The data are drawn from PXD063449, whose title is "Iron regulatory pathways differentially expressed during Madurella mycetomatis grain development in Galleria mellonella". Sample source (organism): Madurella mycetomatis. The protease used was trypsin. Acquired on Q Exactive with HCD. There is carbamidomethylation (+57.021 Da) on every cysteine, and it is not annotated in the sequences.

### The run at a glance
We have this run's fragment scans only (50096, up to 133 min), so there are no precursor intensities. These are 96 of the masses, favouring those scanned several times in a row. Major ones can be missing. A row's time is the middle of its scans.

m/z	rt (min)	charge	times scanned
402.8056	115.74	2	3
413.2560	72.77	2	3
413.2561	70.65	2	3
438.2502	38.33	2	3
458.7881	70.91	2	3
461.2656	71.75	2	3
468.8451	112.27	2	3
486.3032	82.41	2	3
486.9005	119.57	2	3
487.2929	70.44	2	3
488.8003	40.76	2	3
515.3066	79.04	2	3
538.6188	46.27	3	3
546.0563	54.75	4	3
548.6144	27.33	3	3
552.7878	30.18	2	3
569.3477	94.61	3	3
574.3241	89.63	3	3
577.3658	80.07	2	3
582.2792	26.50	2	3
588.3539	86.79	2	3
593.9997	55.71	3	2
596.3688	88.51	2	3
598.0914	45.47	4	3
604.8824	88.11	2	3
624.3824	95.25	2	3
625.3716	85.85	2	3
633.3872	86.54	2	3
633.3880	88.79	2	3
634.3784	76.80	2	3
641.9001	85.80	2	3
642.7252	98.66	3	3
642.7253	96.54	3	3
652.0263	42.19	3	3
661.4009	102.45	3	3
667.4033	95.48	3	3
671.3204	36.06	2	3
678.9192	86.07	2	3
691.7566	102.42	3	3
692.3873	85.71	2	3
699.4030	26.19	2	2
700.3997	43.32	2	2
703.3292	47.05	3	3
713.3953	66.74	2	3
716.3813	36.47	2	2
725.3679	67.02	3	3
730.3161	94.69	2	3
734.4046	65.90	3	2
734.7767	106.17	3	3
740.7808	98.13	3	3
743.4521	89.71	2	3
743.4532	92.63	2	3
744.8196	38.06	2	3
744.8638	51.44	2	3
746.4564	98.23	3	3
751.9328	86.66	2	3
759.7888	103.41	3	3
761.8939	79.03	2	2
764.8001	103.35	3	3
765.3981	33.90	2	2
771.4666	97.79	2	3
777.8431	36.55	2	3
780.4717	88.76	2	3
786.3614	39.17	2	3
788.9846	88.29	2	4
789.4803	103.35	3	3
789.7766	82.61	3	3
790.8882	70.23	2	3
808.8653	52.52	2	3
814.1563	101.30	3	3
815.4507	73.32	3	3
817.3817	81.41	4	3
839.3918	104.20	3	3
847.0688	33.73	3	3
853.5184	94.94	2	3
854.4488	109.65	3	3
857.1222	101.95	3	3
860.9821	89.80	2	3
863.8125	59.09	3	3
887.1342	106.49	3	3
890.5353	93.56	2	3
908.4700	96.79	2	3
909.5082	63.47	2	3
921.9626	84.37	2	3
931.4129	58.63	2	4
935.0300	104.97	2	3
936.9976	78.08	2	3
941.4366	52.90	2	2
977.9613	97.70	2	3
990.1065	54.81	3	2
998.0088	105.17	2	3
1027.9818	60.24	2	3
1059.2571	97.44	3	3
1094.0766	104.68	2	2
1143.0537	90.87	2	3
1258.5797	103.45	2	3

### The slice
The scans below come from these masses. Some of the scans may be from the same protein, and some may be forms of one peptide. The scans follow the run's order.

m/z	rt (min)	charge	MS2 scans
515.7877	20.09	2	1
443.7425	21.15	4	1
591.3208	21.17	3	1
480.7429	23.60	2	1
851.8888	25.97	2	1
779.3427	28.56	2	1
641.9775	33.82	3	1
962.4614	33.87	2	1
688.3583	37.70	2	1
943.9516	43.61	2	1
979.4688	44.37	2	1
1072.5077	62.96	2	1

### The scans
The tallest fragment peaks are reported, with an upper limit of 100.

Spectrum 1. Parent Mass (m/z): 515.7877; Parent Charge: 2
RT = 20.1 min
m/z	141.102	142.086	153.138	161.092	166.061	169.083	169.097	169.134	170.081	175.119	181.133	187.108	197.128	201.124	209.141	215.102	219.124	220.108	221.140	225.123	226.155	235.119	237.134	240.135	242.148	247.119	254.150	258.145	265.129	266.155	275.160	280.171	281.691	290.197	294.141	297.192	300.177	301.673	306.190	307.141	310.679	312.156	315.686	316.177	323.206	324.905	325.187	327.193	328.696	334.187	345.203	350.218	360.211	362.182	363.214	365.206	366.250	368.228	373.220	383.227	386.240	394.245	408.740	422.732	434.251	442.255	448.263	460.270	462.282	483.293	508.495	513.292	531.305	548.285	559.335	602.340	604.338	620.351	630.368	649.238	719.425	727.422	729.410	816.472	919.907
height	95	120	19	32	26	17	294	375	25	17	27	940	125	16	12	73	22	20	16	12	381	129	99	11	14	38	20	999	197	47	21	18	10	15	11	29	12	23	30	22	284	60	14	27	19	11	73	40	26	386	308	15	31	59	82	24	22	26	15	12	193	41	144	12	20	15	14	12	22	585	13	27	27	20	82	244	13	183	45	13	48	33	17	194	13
Peaks accounted for: y2+ +AA = 161.092; y3+ +P = 258.145; y4+ +K = 386.240; y5+ +P = 483.293; y5++ = 242.148; y6+ +H = 620.351; y6++ = 310.679; y7+ +V = 719.425; y7++ = 360.211; y8+ +P = 816.472; y8++ = 408.740; b2+ +DV = 215.102; b3+ +P = 312.156; b5+ +VH = 548.285; y3-H2O+ = 240.135; y4-H2O+ = 368.228; b3-H2O+ = 294.141; a2+ = 187.108; int(PA-CO) = 141.102; int(PA) = 169.097; int(VP-CO) = 169.134; int(VP) = 197.128; int(VH-CO) = 209.141; int(PK) = 226.155; int(HP) = 235.119; int(VH) = 237.134; int(KPA) = 297.192; int(PKP) = 323.206; int(PVH) = 334.187; int(HPK) = 363.214; int(PKPA) = 394.245; int(HPKP) = 460.270; int(VHPK) = 462.282; int(PVHPK) = 559.335
Proposed sequence: DVPVHPKPAA
Posterior probability: 99%
From: Trehalose phosphorylase (MMYC01_207158, A0A175W0C2)

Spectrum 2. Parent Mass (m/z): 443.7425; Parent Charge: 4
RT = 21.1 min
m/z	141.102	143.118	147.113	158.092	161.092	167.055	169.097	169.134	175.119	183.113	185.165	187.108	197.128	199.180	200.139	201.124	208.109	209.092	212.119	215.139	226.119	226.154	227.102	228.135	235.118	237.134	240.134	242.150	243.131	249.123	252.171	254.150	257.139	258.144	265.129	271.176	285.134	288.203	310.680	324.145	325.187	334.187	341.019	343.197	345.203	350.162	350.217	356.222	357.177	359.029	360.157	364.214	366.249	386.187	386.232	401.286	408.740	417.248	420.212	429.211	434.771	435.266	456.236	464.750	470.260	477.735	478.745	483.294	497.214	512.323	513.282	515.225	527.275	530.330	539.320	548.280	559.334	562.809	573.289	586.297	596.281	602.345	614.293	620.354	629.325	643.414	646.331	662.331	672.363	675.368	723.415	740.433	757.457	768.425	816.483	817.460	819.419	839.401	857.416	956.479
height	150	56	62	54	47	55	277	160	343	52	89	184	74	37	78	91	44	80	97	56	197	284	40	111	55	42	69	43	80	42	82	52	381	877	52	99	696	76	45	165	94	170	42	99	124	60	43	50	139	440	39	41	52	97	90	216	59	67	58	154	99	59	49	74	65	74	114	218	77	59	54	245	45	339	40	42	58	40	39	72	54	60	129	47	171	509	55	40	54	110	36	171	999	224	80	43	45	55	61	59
Relative to scan 1, the neutral mass is about 741.38 Da heavier. The peaks in common include that scan's y2+, y3+, y5+, y5++, y6+, y6++ and y8++. Shifted by that mass: that scan's b2+ to 956.479 (b8+ here).
Peaks accounted for: y2+ +AA = 161.092; y3+ +P = 258.144; y5+ +PK = 483.294; y5++ = 242.150; y6+ +H = 620.354; y6++ = 310.680; y8++ +PV = 408.740; b2+ +HF = 285.134; b3+ +T = 386.187; b4+ +E = 515.225; b5+ +V = 614.293; b7+ +KD = 857.416; b7++ = 429.211; b8+ +V = 956.479; b8++ = 478.745; b9++ +P = 527.275; y3-H2O+ = 240.134; b4-H2O+ = 497.214; b5-H2O+ = 596.281; b7-H2O+ = 839.401; a2+ = 257.139; a5+ = 586.297; int(PVH) = 334.187; int(VKD) = 343.197; int(PVHPK) = 559.334
Proposed sequence: HFTEVKDVPVHPKPAA
Posterior probability: 99%
From: Trehalose phosphorylase (MMYC01_207158, A0A175W0C2)

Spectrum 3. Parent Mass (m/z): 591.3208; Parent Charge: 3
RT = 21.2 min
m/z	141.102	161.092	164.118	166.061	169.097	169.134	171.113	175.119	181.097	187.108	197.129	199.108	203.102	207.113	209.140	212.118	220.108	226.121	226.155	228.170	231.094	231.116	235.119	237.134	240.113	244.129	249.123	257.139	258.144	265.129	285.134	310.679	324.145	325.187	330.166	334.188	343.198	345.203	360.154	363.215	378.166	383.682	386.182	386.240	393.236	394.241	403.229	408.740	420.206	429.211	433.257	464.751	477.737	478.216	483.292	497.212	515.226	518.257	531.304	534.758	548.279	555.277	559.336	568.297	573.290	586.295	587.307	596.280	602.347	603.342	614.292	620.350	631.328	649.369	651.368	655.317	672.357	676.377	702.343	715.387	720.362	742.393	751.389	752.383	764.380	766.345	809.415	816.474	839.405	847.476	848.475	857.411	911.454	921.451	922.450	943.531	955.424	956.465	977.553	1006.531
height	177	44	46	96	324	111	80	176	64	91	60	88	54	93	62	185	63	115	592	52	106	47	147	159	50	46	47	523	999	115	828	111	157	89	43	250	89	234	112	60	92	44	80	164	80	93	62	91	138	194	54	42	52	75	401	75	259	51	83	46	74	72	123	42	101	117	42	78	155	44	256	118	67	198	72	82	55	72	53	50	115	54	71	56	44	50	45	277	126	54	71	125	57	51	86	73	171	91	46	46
Same neutral mass as scan 2, in a different charge state and at about the same time. The peaks in common include scan 2's b7+, b7++, y2+, y3+, y5+, y6+, y6++ and y8++.
Peaks accounted for: y2+ +AA = 161.092; y3+ +P = 258.144; y4+ +K = 386.240; y5+ +P = 483.292; y6+ +H = 620.350; y6++ = 310.679; y8+ +PV = 816.474; y8++ = 408.740; b2+ +HF = 285.134; b3+ +T = 386.182; b4+ +E = 515.226; b5+ +V = 614.292; b6+ +K = 742.393; b7+ +D = 857.411; b7++ = 429.211; b4-H2O+ = 497.212; b5-H2O+ = 596.280; b7-H2O+ = 839.405; b7-H2O++ = 420.206; b10-NH3++ = 568.297; a2+ = 257.139; a5+ = 586.295; int(PA-CO) = 141.102; int(PA) = 169.097; int(VP-CO) = 169.134; int(VP) = 197.129; int(VH-CO) = 209.140; int(PK) = 226.155; int(VK) = 228.170; int(HP) = 235.119; int(VH) = 237.134; int(KD) = 244.129; int(FT) = 249.123; int(TEV) = 330.166; int(PVH) = 334.188; int(VKD) = 343.198; int(FTE-H2O) = 360.154; int(HPK) = 363.215; int(FTE) = 378.166; int(VPVH) = 433.257; int(PVHPK) = 559.336
Proposed sequence: HFTEVKDVPVHPKPAA
Posterior probability: 99%
From: Trehalose phosphorylase (MMYC01_207158, A0A175W0C2)

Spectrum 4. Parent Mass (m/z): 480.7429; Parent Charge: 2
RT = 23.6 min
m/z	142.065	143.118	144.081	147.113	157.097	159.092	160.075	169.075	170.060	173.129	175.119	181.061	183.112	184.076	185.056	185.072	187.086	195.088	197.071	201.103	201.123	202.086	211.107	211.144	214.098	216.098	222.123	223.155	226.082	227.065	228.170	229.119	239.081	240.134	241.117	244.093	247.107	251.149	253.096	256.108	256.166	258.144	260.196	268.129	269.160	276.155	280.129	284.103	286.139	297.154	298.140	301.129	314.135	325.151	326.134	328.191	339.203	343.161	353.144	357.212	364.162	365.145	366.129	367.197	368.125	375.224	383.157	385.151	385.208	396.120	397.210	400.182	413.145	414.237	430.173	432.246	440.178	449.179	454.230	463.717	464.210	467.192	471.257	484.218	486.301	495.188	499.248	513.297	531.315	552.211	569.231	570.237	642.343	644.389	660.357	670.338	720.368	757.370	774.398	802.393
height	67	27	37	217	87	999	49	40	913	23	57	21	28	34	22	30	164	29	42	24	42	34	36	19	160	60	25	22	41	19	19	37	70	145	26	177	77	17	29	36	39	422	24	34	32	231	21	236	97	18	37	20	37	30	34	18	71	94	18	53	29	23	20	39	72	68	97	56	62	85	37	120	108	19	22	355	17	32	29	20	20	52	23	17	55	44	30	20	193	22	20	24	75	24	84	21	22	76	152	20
Peaks accounted for: y1+ +K = 147.113; y2+ +E = 276.155; y3+ +V = 375.224; y4+ +G = 432.246; y5+ +V = 531.315; y6+ +E = 660.357; y7+ +N = 774.398; b2+ +WN = 301.129; b3+ +E = 430.173; y2-H2O+ = 258.144; y3-H2O+ = 357.212; y4-H2O+ = 414.237; y5-H2O+ = 513.297; y6-H2O+ = 642.343; y7-NH3+ = 757.370; b2-NH3+ = 284.103; b3-NH3+ = 413.145; b5-NH3+ = 569.231; int(VG) = 157.097; int(EV-CO) = 201.123; int(EV-H2O) = 211.107; int(NE-CO) = 216.098; int(NE-H2O) = 226.082; int(EV) = 229.119; int(NE) = 244.093; int(VGV) = 256.166; int(EVG-H2O) = 268.129; int(EVG) = 286.139; int(NEV-H2O) = 325.151; int(NEV) = 343.161; int(EVGV) = 385.208; int(NEVG) = 400.182; immonium W = 159.092
Proposed sequence: WNEVGVEK
Posterior probability: 99%
From: Trehalose phosphorylase (MMYC01_207158, A0A175W0C2)

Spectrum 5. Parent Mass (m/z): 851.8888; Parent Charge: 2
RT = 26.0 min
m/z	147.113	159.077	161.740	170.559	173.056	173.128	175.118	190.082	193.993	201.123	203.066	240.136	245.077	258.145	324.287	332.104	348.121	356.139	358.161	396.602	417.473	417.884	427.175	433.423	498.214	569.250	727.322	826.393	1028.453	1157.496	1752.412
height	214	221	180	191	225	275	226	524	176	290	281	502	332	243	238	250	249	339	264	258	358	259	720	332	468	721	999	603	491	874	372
Peaks accounted for: y2+ +GN = 190.082; b3+ +MSH = 356.139; b4+ +A = 427.175; b5+ +A = 498.214; b6+ +A = 569.250; b8+ +TG = 727.322; b9+ +V = 826.393; b11+ +SD = 1028.453; b12+ +E = 1157.496; y2-NH3+ = 173.056; int(TG) = 159.077; int(TV-CO) = 173.128; int(TV) = 201.123; int(SD) = 203.066; int(TGV-H2O) = 240.136; int(DE) = 245.077; int(TGV) = 258.145
Proposed sequence: MSHAAATGVSDEVGTVGN
Posterior probability: 99%
From: Trehalose phosphorylase (MMYC01_207158, A0A175W0C2)

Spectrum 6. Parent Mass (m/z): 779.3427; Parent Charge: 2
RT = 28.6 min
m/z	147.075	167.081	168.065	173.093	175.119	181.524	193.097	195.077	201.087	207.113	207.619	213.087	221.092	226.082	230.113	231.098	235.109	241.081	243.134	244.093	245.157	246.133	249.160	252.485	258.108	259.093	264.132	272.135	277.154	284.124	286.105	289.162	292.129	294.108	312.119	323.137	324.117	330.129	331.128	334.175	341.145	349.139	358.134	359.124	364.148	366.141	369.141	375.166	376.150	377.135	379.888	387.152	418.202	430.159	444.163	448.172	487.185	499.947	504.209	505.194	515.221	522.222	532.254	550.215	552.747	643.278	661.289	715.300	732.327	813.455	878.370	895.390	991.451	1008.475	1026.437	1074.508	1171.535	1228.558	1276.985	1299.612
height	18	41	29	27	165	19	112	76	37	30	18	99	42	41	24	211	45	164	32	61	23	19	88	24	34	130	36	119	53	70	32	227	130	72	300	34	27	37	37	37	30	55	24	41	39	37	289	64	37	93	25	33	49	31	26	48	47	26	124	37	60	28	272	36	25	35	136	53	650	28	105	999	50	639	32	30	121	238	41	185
Peaks accounted for: y1+ +R = 175.119; y2+ +N = 289.162; y3+ +E = 418.202; y5+ +EN = 661.289; y6+ +A = 732.327; y7+ +Y = 895.390; y8+ +L = 1008.475; y9+ +Y = 1171.535; y10+ +G = 1228.558; b2+ +EE = 259.093; b3+ +A = 330.129; b4+ +G = 387.152; b5+ +Y = 550.215; b9+ = 1026.437; y2-NH3+ = 272.135; y4-NH3+ = 515.221; y5-H2O+ = 643.278; y6-NH3+ = 715.300; y7-NH3+ = 878.370; y8-NH3+ = 991.451; b2-H2O+ = 241.081; b3-H2O+ = 312.119; b4-H2O+ = 369.141; a2+ = 231.098; a5+ = 522.222; int(EA-CO) = 173.093; int(GY-CO) = 193.097; int(EA) = 201.087; int(YA-CO) = 207.113; int(GY) = 221.092; int(EN-H2O) = 226.082; int(YA) = 235.109; int(EN) = 244.093; int(YL-CO) = 249.160; int(EAG) = 258.108; int(YL) = 277.154; int(AGY) = 292.129; int(GYL) = 334.175; int(NEN) = 358.134; int(YAE) = 364.148
Proposed sequence: EEAGYLYAENENR
Posterior probability: 99%
From: Trehalose phosphorylase (MMYC01_207158, A0A175W0C2)

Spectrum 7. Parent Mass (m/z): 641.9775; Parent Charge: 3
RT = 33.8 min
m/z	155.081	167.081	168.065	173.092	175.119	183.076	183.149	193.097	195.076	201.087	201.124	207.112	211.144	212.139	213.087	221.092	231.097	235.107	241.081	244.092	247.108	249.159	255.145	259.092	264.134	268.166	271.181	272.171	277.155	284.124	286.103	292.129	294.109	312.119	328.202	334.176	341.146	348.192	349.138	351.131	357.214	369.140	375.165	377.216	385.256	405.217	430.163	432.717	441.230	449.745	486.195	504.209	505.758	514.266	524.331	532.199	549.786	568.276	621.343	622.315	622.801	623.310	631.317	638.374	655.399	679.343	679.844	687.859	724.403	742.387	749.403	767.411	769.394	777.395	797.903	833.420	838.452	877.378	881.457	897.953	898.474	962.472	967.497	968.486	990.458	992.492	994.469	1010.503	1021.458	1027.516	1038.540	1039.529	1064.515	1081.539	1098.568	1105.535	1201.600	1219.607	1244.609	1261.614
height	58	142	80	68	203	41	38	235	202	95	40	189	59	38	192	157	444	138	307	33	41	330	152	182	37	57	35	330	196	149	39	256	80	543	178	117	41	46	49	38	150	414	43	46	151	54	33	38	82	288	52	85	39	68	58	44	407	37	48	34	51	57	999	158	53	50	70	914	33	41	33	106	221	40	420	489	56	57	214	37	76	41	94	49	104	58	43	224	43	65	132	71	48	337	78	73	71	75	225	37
Relative to scan 6, the neutral mass is about 366.24 Da heavier. The peaks in common include scan 6's b2+ and y1+. Shifted by that mass: that scan's y2+ to 655.399 (y5+ here), y5+ to 1027.516 (y8+ here), y6+ to 1098.568 (y9+ here), y7+ to 1261.614 (y10+ here).
Peaks accounted for: y1+ +R = 175.119; y2+ +P = 272.171; y3+ +L = 385.256; y4++ +R = 271.181; y5+ +N = 655.399; y5++ = 328.202; y7+ +NE = 898.474; y7++ = 449.745; y8+ +E = 1027.516; y8++ = 514.266; y9+ +A = 1098.568; y9++ = 549.786; y10+ +Y = 1261.614; y10++ = 631.317; y11++ +L = 687.859; y12++ +Y = 769.394; y13++ +G = 797.903; y14++ +A = 833.420; y15++ +E = 897.953; b2+ +EE = 259.092; y2-NH3+ = 255.145; y4-NH3+ = 524.331; y5-NH3+ = 638.374; y6-NH3+ = 767.411; y7-NH3+ = 881.457; y7-NH3++ = 441.230; y8-NH3+ = 1010.503; y8-NH3++ = 505.758; y9-NH3+ = 1081.539; y10-NH3+ = 1244.609; y10-H2O++ = 622.315; y10-NH3++ = 622.801; y11-NH3++ = 679.343; b2-H2O+ = 241.081; b3-H2O+ = 312.119; b4-H2O+ = 369.140; b5-H2O+ = 532.199; a2+ = 231.097; int(EA-CO) = 173.092; int(EA-H2O) = 183.076; int(LP-CO) = 183.149; int(GY-CO) = 193.097; int(EA) = 201.087; int(YA-CO) = 207.112; int(LP) = 211.144; int(GY) = 221.092; int(YA) = 235.107; int(EN) = 244.092; int(YL-CO) = 249.159; int(YL) = 277.155; int(AGY) = 292.129; int(GYL) = 334.176; int(LYA) = 348.192; y11-NH3++ isotope = 679.844
Proposed sequence: EEAGYLYAENENRLPR
Posterior probability: 99%
From: Trehalose phosphorylase (MMYC01_207158, A0A175W0C2)

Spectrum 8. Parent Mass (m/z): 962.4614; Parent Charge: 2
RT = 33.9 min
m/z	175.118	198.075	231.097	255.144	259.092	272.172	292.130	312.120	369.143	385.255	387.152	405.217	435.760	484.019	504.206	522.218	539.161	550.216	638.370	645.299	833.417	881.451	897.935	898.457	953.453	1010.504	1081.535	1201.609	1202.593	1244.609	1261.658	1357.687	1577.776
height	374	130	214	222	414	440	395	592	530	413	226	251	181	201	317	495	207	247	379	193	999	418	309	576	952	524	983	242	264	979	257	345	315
Same neutral mass as scan 7, in a different charge state and at about the same time. Shared peaks include scan 7's b2+, y1+, y2+, y3+, y14++ and y15++.
Peaks accounted for: y1+ +R = 175.118; y2+ +P = 272.172; y3+ +L = 385.255; y14++ = 833.417; y15++ +E = 897.935; b2+ +EE = 259.092; b4+ +AG = 387.152; b5+ +Y = 550.216; y2-NH3+ = 255.144; y5-NH3+ = 638.370; y7-NH3+ = 881.451; y8-NH3+ = 1010.504; y9-NH3+ = 1081.535; y10-NH3+ = 1244.609; y11-NH3+ = 1357.687; y13-NH3+ = 1577.776; b3-H2O+ = 312.120; b4-H2O+ = 369.143; a2+ = 231.097; a5+ = 522.218; precursor-H2O++ = 953.453; int(AGY) = 292.130
Proposed sequence: EEAGYLYAENENRLPR
Posterior probability: 90%
From: Trehalose phosphorylase (MMYC01_207158, A0A175W0C2)

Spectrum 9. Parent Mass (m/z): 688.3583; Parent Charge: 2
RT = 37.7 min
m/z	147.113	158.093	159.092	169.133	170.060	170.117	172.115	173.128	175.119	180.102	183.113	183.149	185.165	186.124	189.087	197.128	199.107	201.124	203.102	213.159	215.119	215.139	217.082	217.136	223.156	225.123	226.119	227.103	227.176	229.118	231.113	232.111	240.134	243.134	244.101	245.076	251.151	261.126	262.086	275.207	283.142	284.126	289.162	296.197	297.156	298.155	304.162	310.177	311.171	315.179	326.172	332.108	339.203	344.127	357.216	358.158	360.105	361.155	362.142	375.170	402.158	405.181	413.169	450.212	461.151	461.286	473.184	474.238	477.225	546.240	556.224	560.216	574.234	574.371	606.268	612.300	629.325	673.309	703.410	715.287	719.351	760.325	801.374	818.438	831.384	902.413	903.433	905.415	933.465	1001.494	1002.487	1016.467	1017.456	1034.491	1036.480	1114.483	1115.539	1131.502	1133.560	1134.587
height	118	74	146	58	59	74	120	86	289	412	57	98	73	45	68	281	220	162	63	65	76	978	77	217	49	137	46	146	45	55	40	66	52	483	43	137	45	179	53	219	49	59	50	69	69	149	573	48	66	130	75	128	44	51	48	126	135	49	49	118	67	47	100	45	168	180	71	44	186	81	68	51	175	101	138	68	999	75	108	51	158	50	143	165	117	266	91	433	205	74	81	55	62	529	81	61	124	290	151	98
Peaks accounted for: y1+ +K = 147.113; y2+ +K = 275.207; y3+ +W = 461.286; y4+ +L = 574.371; y5+ +E = 703.410; y6+ +D = 818.438; y7+ +D = 933.465; b2+ +EL = 243.134; b2-H2O+ = 225.123; a2+ = 215.139; int(TDD) = 332.108; int(DEL) = 358.158; int(DDE) = 360.105; int(TDDE) = 461.151; int(DDEL) = 473.184; immonium W = 159.092
Proposed sequence: ELVTDDELWKK
Posterior probability: 99%
From: Trehalose phosphorylase (MMYC01_207158, A0A175W0C2)

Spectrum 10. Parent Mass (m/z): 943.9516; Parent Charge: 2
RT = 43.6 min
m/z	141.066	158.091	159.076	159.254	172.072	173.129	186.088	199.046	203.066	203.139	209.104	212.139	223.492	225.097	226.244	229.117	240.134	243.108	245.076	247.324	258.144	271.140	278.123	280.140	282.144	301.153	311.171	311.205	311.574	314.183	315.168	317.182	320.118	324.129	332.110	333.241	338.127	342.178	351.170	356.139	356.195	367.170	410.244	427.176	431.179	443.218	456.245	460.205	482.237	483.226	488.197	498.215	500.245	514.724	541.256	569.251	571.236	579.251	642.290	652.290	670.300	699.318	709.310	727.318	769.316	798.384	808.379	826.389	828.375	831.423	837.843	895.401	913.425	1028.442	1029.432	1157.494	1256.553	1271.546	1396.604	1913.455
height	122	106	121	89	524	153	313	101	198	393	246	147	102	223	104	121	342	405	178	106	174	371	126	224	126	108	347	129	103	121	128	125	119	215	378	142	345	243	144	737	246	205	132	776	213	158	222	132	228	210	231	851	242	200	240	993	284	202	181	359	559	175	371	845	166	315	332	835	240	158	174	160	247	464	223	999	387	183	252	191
Relative to scan 5, this peptide measures about 184.13 Da heavier. Recurring here: scan 5's b3+, b4+, b5+, b6+, b8+, b9+, b11+ and b12+.
Peaks accounted for: y2+ +AL = 203.139; y3+ +N = 317.182; b3+ +MSH = 356.139; b4+ +A = 427.176; b5+ +A = 498.215; b6+ +A = 569.251; b7+ +T = 670.300; b8+ +G = 727.318; b9+ +V = 826.389; b10+ +S = 913.425; b11+ +D = 1028.442; b11++ = 514.724; b12+ +E = 1157.494; b12++ = 579.251; b13+ +V = 1256.553; y4-H2O+ = 356.195; y5-NH3+ = 456.245; b3-H2O+ = 338.127; b7-H2O+ = 652.290; b8-H2O+ = 709.310; b9-H2O+ = 808.379; b10-H2O+ = 895.401; b15-H2O+ = 1396.604; a6+ = 541.256; int(TG-H2O) = 141.066; int(NA-CO) = 158.091; int(TG) = 159.076; int(GN) = 172.072; int(NA) = 186.088; int(SD) = 203.066; int(HA) = 209.104; int(SH) = 225.097; int(EV) = 229.117; int(TGV-H2O) = 240.134; int(GNA) = 243.108; int(DE) = 245.076; int(TGV) = 258.144; int(VGN) = 271.140; int(HAA) = 280.140; int(AATG) = 301.153; int(AAAT) = 315.168; int(SDE) = 332.110; int(VGNA) = 342.178; int(SHAA) = 367.170; int(VSDE) = 431.179
Proposed sequence: MSHAAATGVSDEVGTVGNAL
Posterior probability: 99%
From: Trehalose phosphorylase (MMYC01_207158, A0A175W0C2)

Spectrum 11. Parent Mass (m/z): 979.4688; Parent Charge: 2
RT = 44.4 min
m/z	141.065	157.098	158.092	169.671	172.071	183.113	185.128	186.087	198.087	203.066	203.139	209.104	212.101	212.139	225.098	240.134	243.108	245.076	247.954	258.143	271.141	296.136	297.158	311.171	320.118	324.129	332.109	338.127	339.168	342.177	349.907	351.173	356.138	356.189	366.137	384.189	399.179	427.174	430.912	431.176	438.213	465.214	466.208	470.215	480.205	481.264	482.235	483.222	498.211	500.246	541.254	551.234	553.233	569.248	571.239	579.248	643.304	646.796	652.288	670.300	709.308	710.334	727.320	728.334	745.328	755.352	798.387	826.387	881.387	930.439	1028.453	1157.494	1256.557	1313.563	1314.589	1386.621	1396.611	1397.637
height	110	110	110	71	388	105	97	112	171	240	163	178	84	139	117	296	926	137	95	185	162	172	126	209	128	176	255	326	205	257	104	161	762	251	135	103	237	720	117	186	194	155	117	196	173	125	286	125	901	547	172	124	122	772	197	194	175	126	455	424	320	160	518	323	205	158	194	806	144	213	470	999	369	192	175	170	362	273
Compared with scan 10, this peptide measures about 71.03 Da heavier. Shared peaks include that scan's b6+, b7+, b8+, b9+, b11+, b12+, b12++ and b13+.
Peaks accounted for: y2+ +LA = 203.139; b3+ +MSH = 356.138; b4+ +A = 427.174; b5+ +A = 498.211; b6+ +A = 569.248; b7+ +T = 670.300; b8+ +G = 727.320; b9+ +V = 826.387; b11+ +SD = 1028.453; b12+ +E = 1157.494; b12++ = 579.248; b13+ +V = 1256.557; b14+ +G = 1313.563; y2-H2O+ = 185.128; b3-H2O+ = 338.127; b5-H2O+ = 480.205; b6-H2O+ = 551.234; b7-H2O+ = 652.288; b8-H2O+ = 709.308; b15-H2O+ = 1396.611; a4+ = 399.179; a5+ = 470.215; a6+ = 541.254; a9+ = 798.387; int(GV) = 157.098; int(NA-CO) = 158.092; int(GN) = 172.071; int(NA) = 186.087; int(SD) = 203.066; int(HA) = 209.104; int(SH) = 225.098; int(TGV-H2O) = 240.134; int(GNA) = 243.108; int(DE) = 245.076; int(TGV) = 258.143; int(VGN) = 271.141; int(SHA) = 296.136; int(SDE) = 332.109; int(VGNA) = 342.177; int(VSDE) = 431.176
Proposed sequence: MSHAAATGVSDEVGTVGNALA
Posterior probability: 99%
From: Trehalose phosphorylase (MMYC01_207158, A0A175W0C2)

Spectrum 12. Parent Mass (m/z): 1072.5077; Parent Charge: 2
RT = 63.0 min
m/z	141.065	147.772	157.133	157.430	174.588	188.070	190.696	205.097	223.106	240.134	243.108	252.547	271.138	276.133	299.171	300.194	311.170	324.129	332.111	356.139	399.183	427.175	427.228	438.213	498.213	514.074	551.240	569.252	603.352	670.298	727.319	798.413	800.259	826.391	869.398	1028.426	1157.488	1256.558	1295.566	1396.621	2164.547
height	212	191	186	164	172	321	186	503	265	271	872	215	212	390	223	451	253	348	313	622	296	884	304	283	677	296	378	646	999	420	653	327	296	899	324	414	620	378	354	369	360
Relative to scan 11, the neutral mass is about 186.08 Da heavier. The peaks in common include that scan's b4+, b5+, b6+, b7+, b8+, b9+, b12+ and b13+.
Peaks accounted for: y1+ +W = 205.097; y2+ +A = 276.133; b3+ +MSH = 356.139; b4+ +A = 427.175; b5+ +A = 498.213; b6+ +A = 569.252; b7+ +T = 670.298; b8+ +G = 727.319; b9+ +V = 826.391; b12+ +SDE = 1157.488; b13+ +V = 1256.558; b6-H2O+ = 551.240; b14-H2O+ = 1295.566; b15-H2O+ = 1396.621; b19-H2O++ = 869.398; a4+ = 399.183; int(GNA) = 243.108; int(VGN) = 271.138; int(NAL) = 299.171; int(SDE) = 332.111
Proposed sequence: MSHAAATGVSDEVGTVGNALAW
Posterior probability: 99%
From: Trehalose phosphorylase (MMYC01_207158, A0A175W0C2)

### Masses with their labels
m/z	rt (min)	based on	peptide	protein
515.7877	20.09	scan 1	DVPVHPKPAA	Trehalose phosphorylase (A0A175W0C2)
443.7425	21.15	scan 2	HFTEVKDVPVHPKPAA	Trehalose phosphorylase (A0A175W0C2)
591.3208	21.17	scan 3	HFTEVKDVPVHPKPAA	Trehalose phosphorylase (A0A175W0C2)
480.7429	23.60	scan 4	WNEVGVEK	Trehalose phosphorylase (A0A175W0C2)
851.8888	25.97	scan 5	MSHAAATGVSDEVGTVGN	Trehalose phosphorylase (A0A175W0C2)
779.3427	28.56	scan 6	EEAGYLYAENENR	Trehalose phosphorylase (A0A175W0C2)
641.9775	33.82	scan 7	EEAGYLYAENENRLPR	Trehalose phosphorylase (A0A175W0C2)
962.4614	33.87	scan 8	EEAGYLYAENENRLPR	Trehalose phosphorylase (A0A175W0C2)
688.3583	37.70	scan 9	ELVTDDELWKK	Trehalose phosphorylase (A0A175W0C2)
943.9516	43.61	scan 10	MSHAAATGVSDEVGTVGNAL	Trehalose phosphorylase (A0A175W0C2)
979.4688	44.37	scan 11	MSHAAATGVSDEVGTVGNALA	Trehalose phosphorylase (A0A175W0C2)
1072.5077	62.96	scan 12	MSHAAATGVSDEVGTVGNALAW	Trehalose phosphorylase (A0A175W0C2)

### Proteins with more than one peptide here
- Scans 1, 2, 3, 4, 5, 6, 7, 8, 9, 10, 11 and 12: 10 peptides of Trehalose phosphorylase (MMYC01_207158, A0A175W0C2). These scans cover residues 753-785, 792-799 and 818-849 of its 849 residues.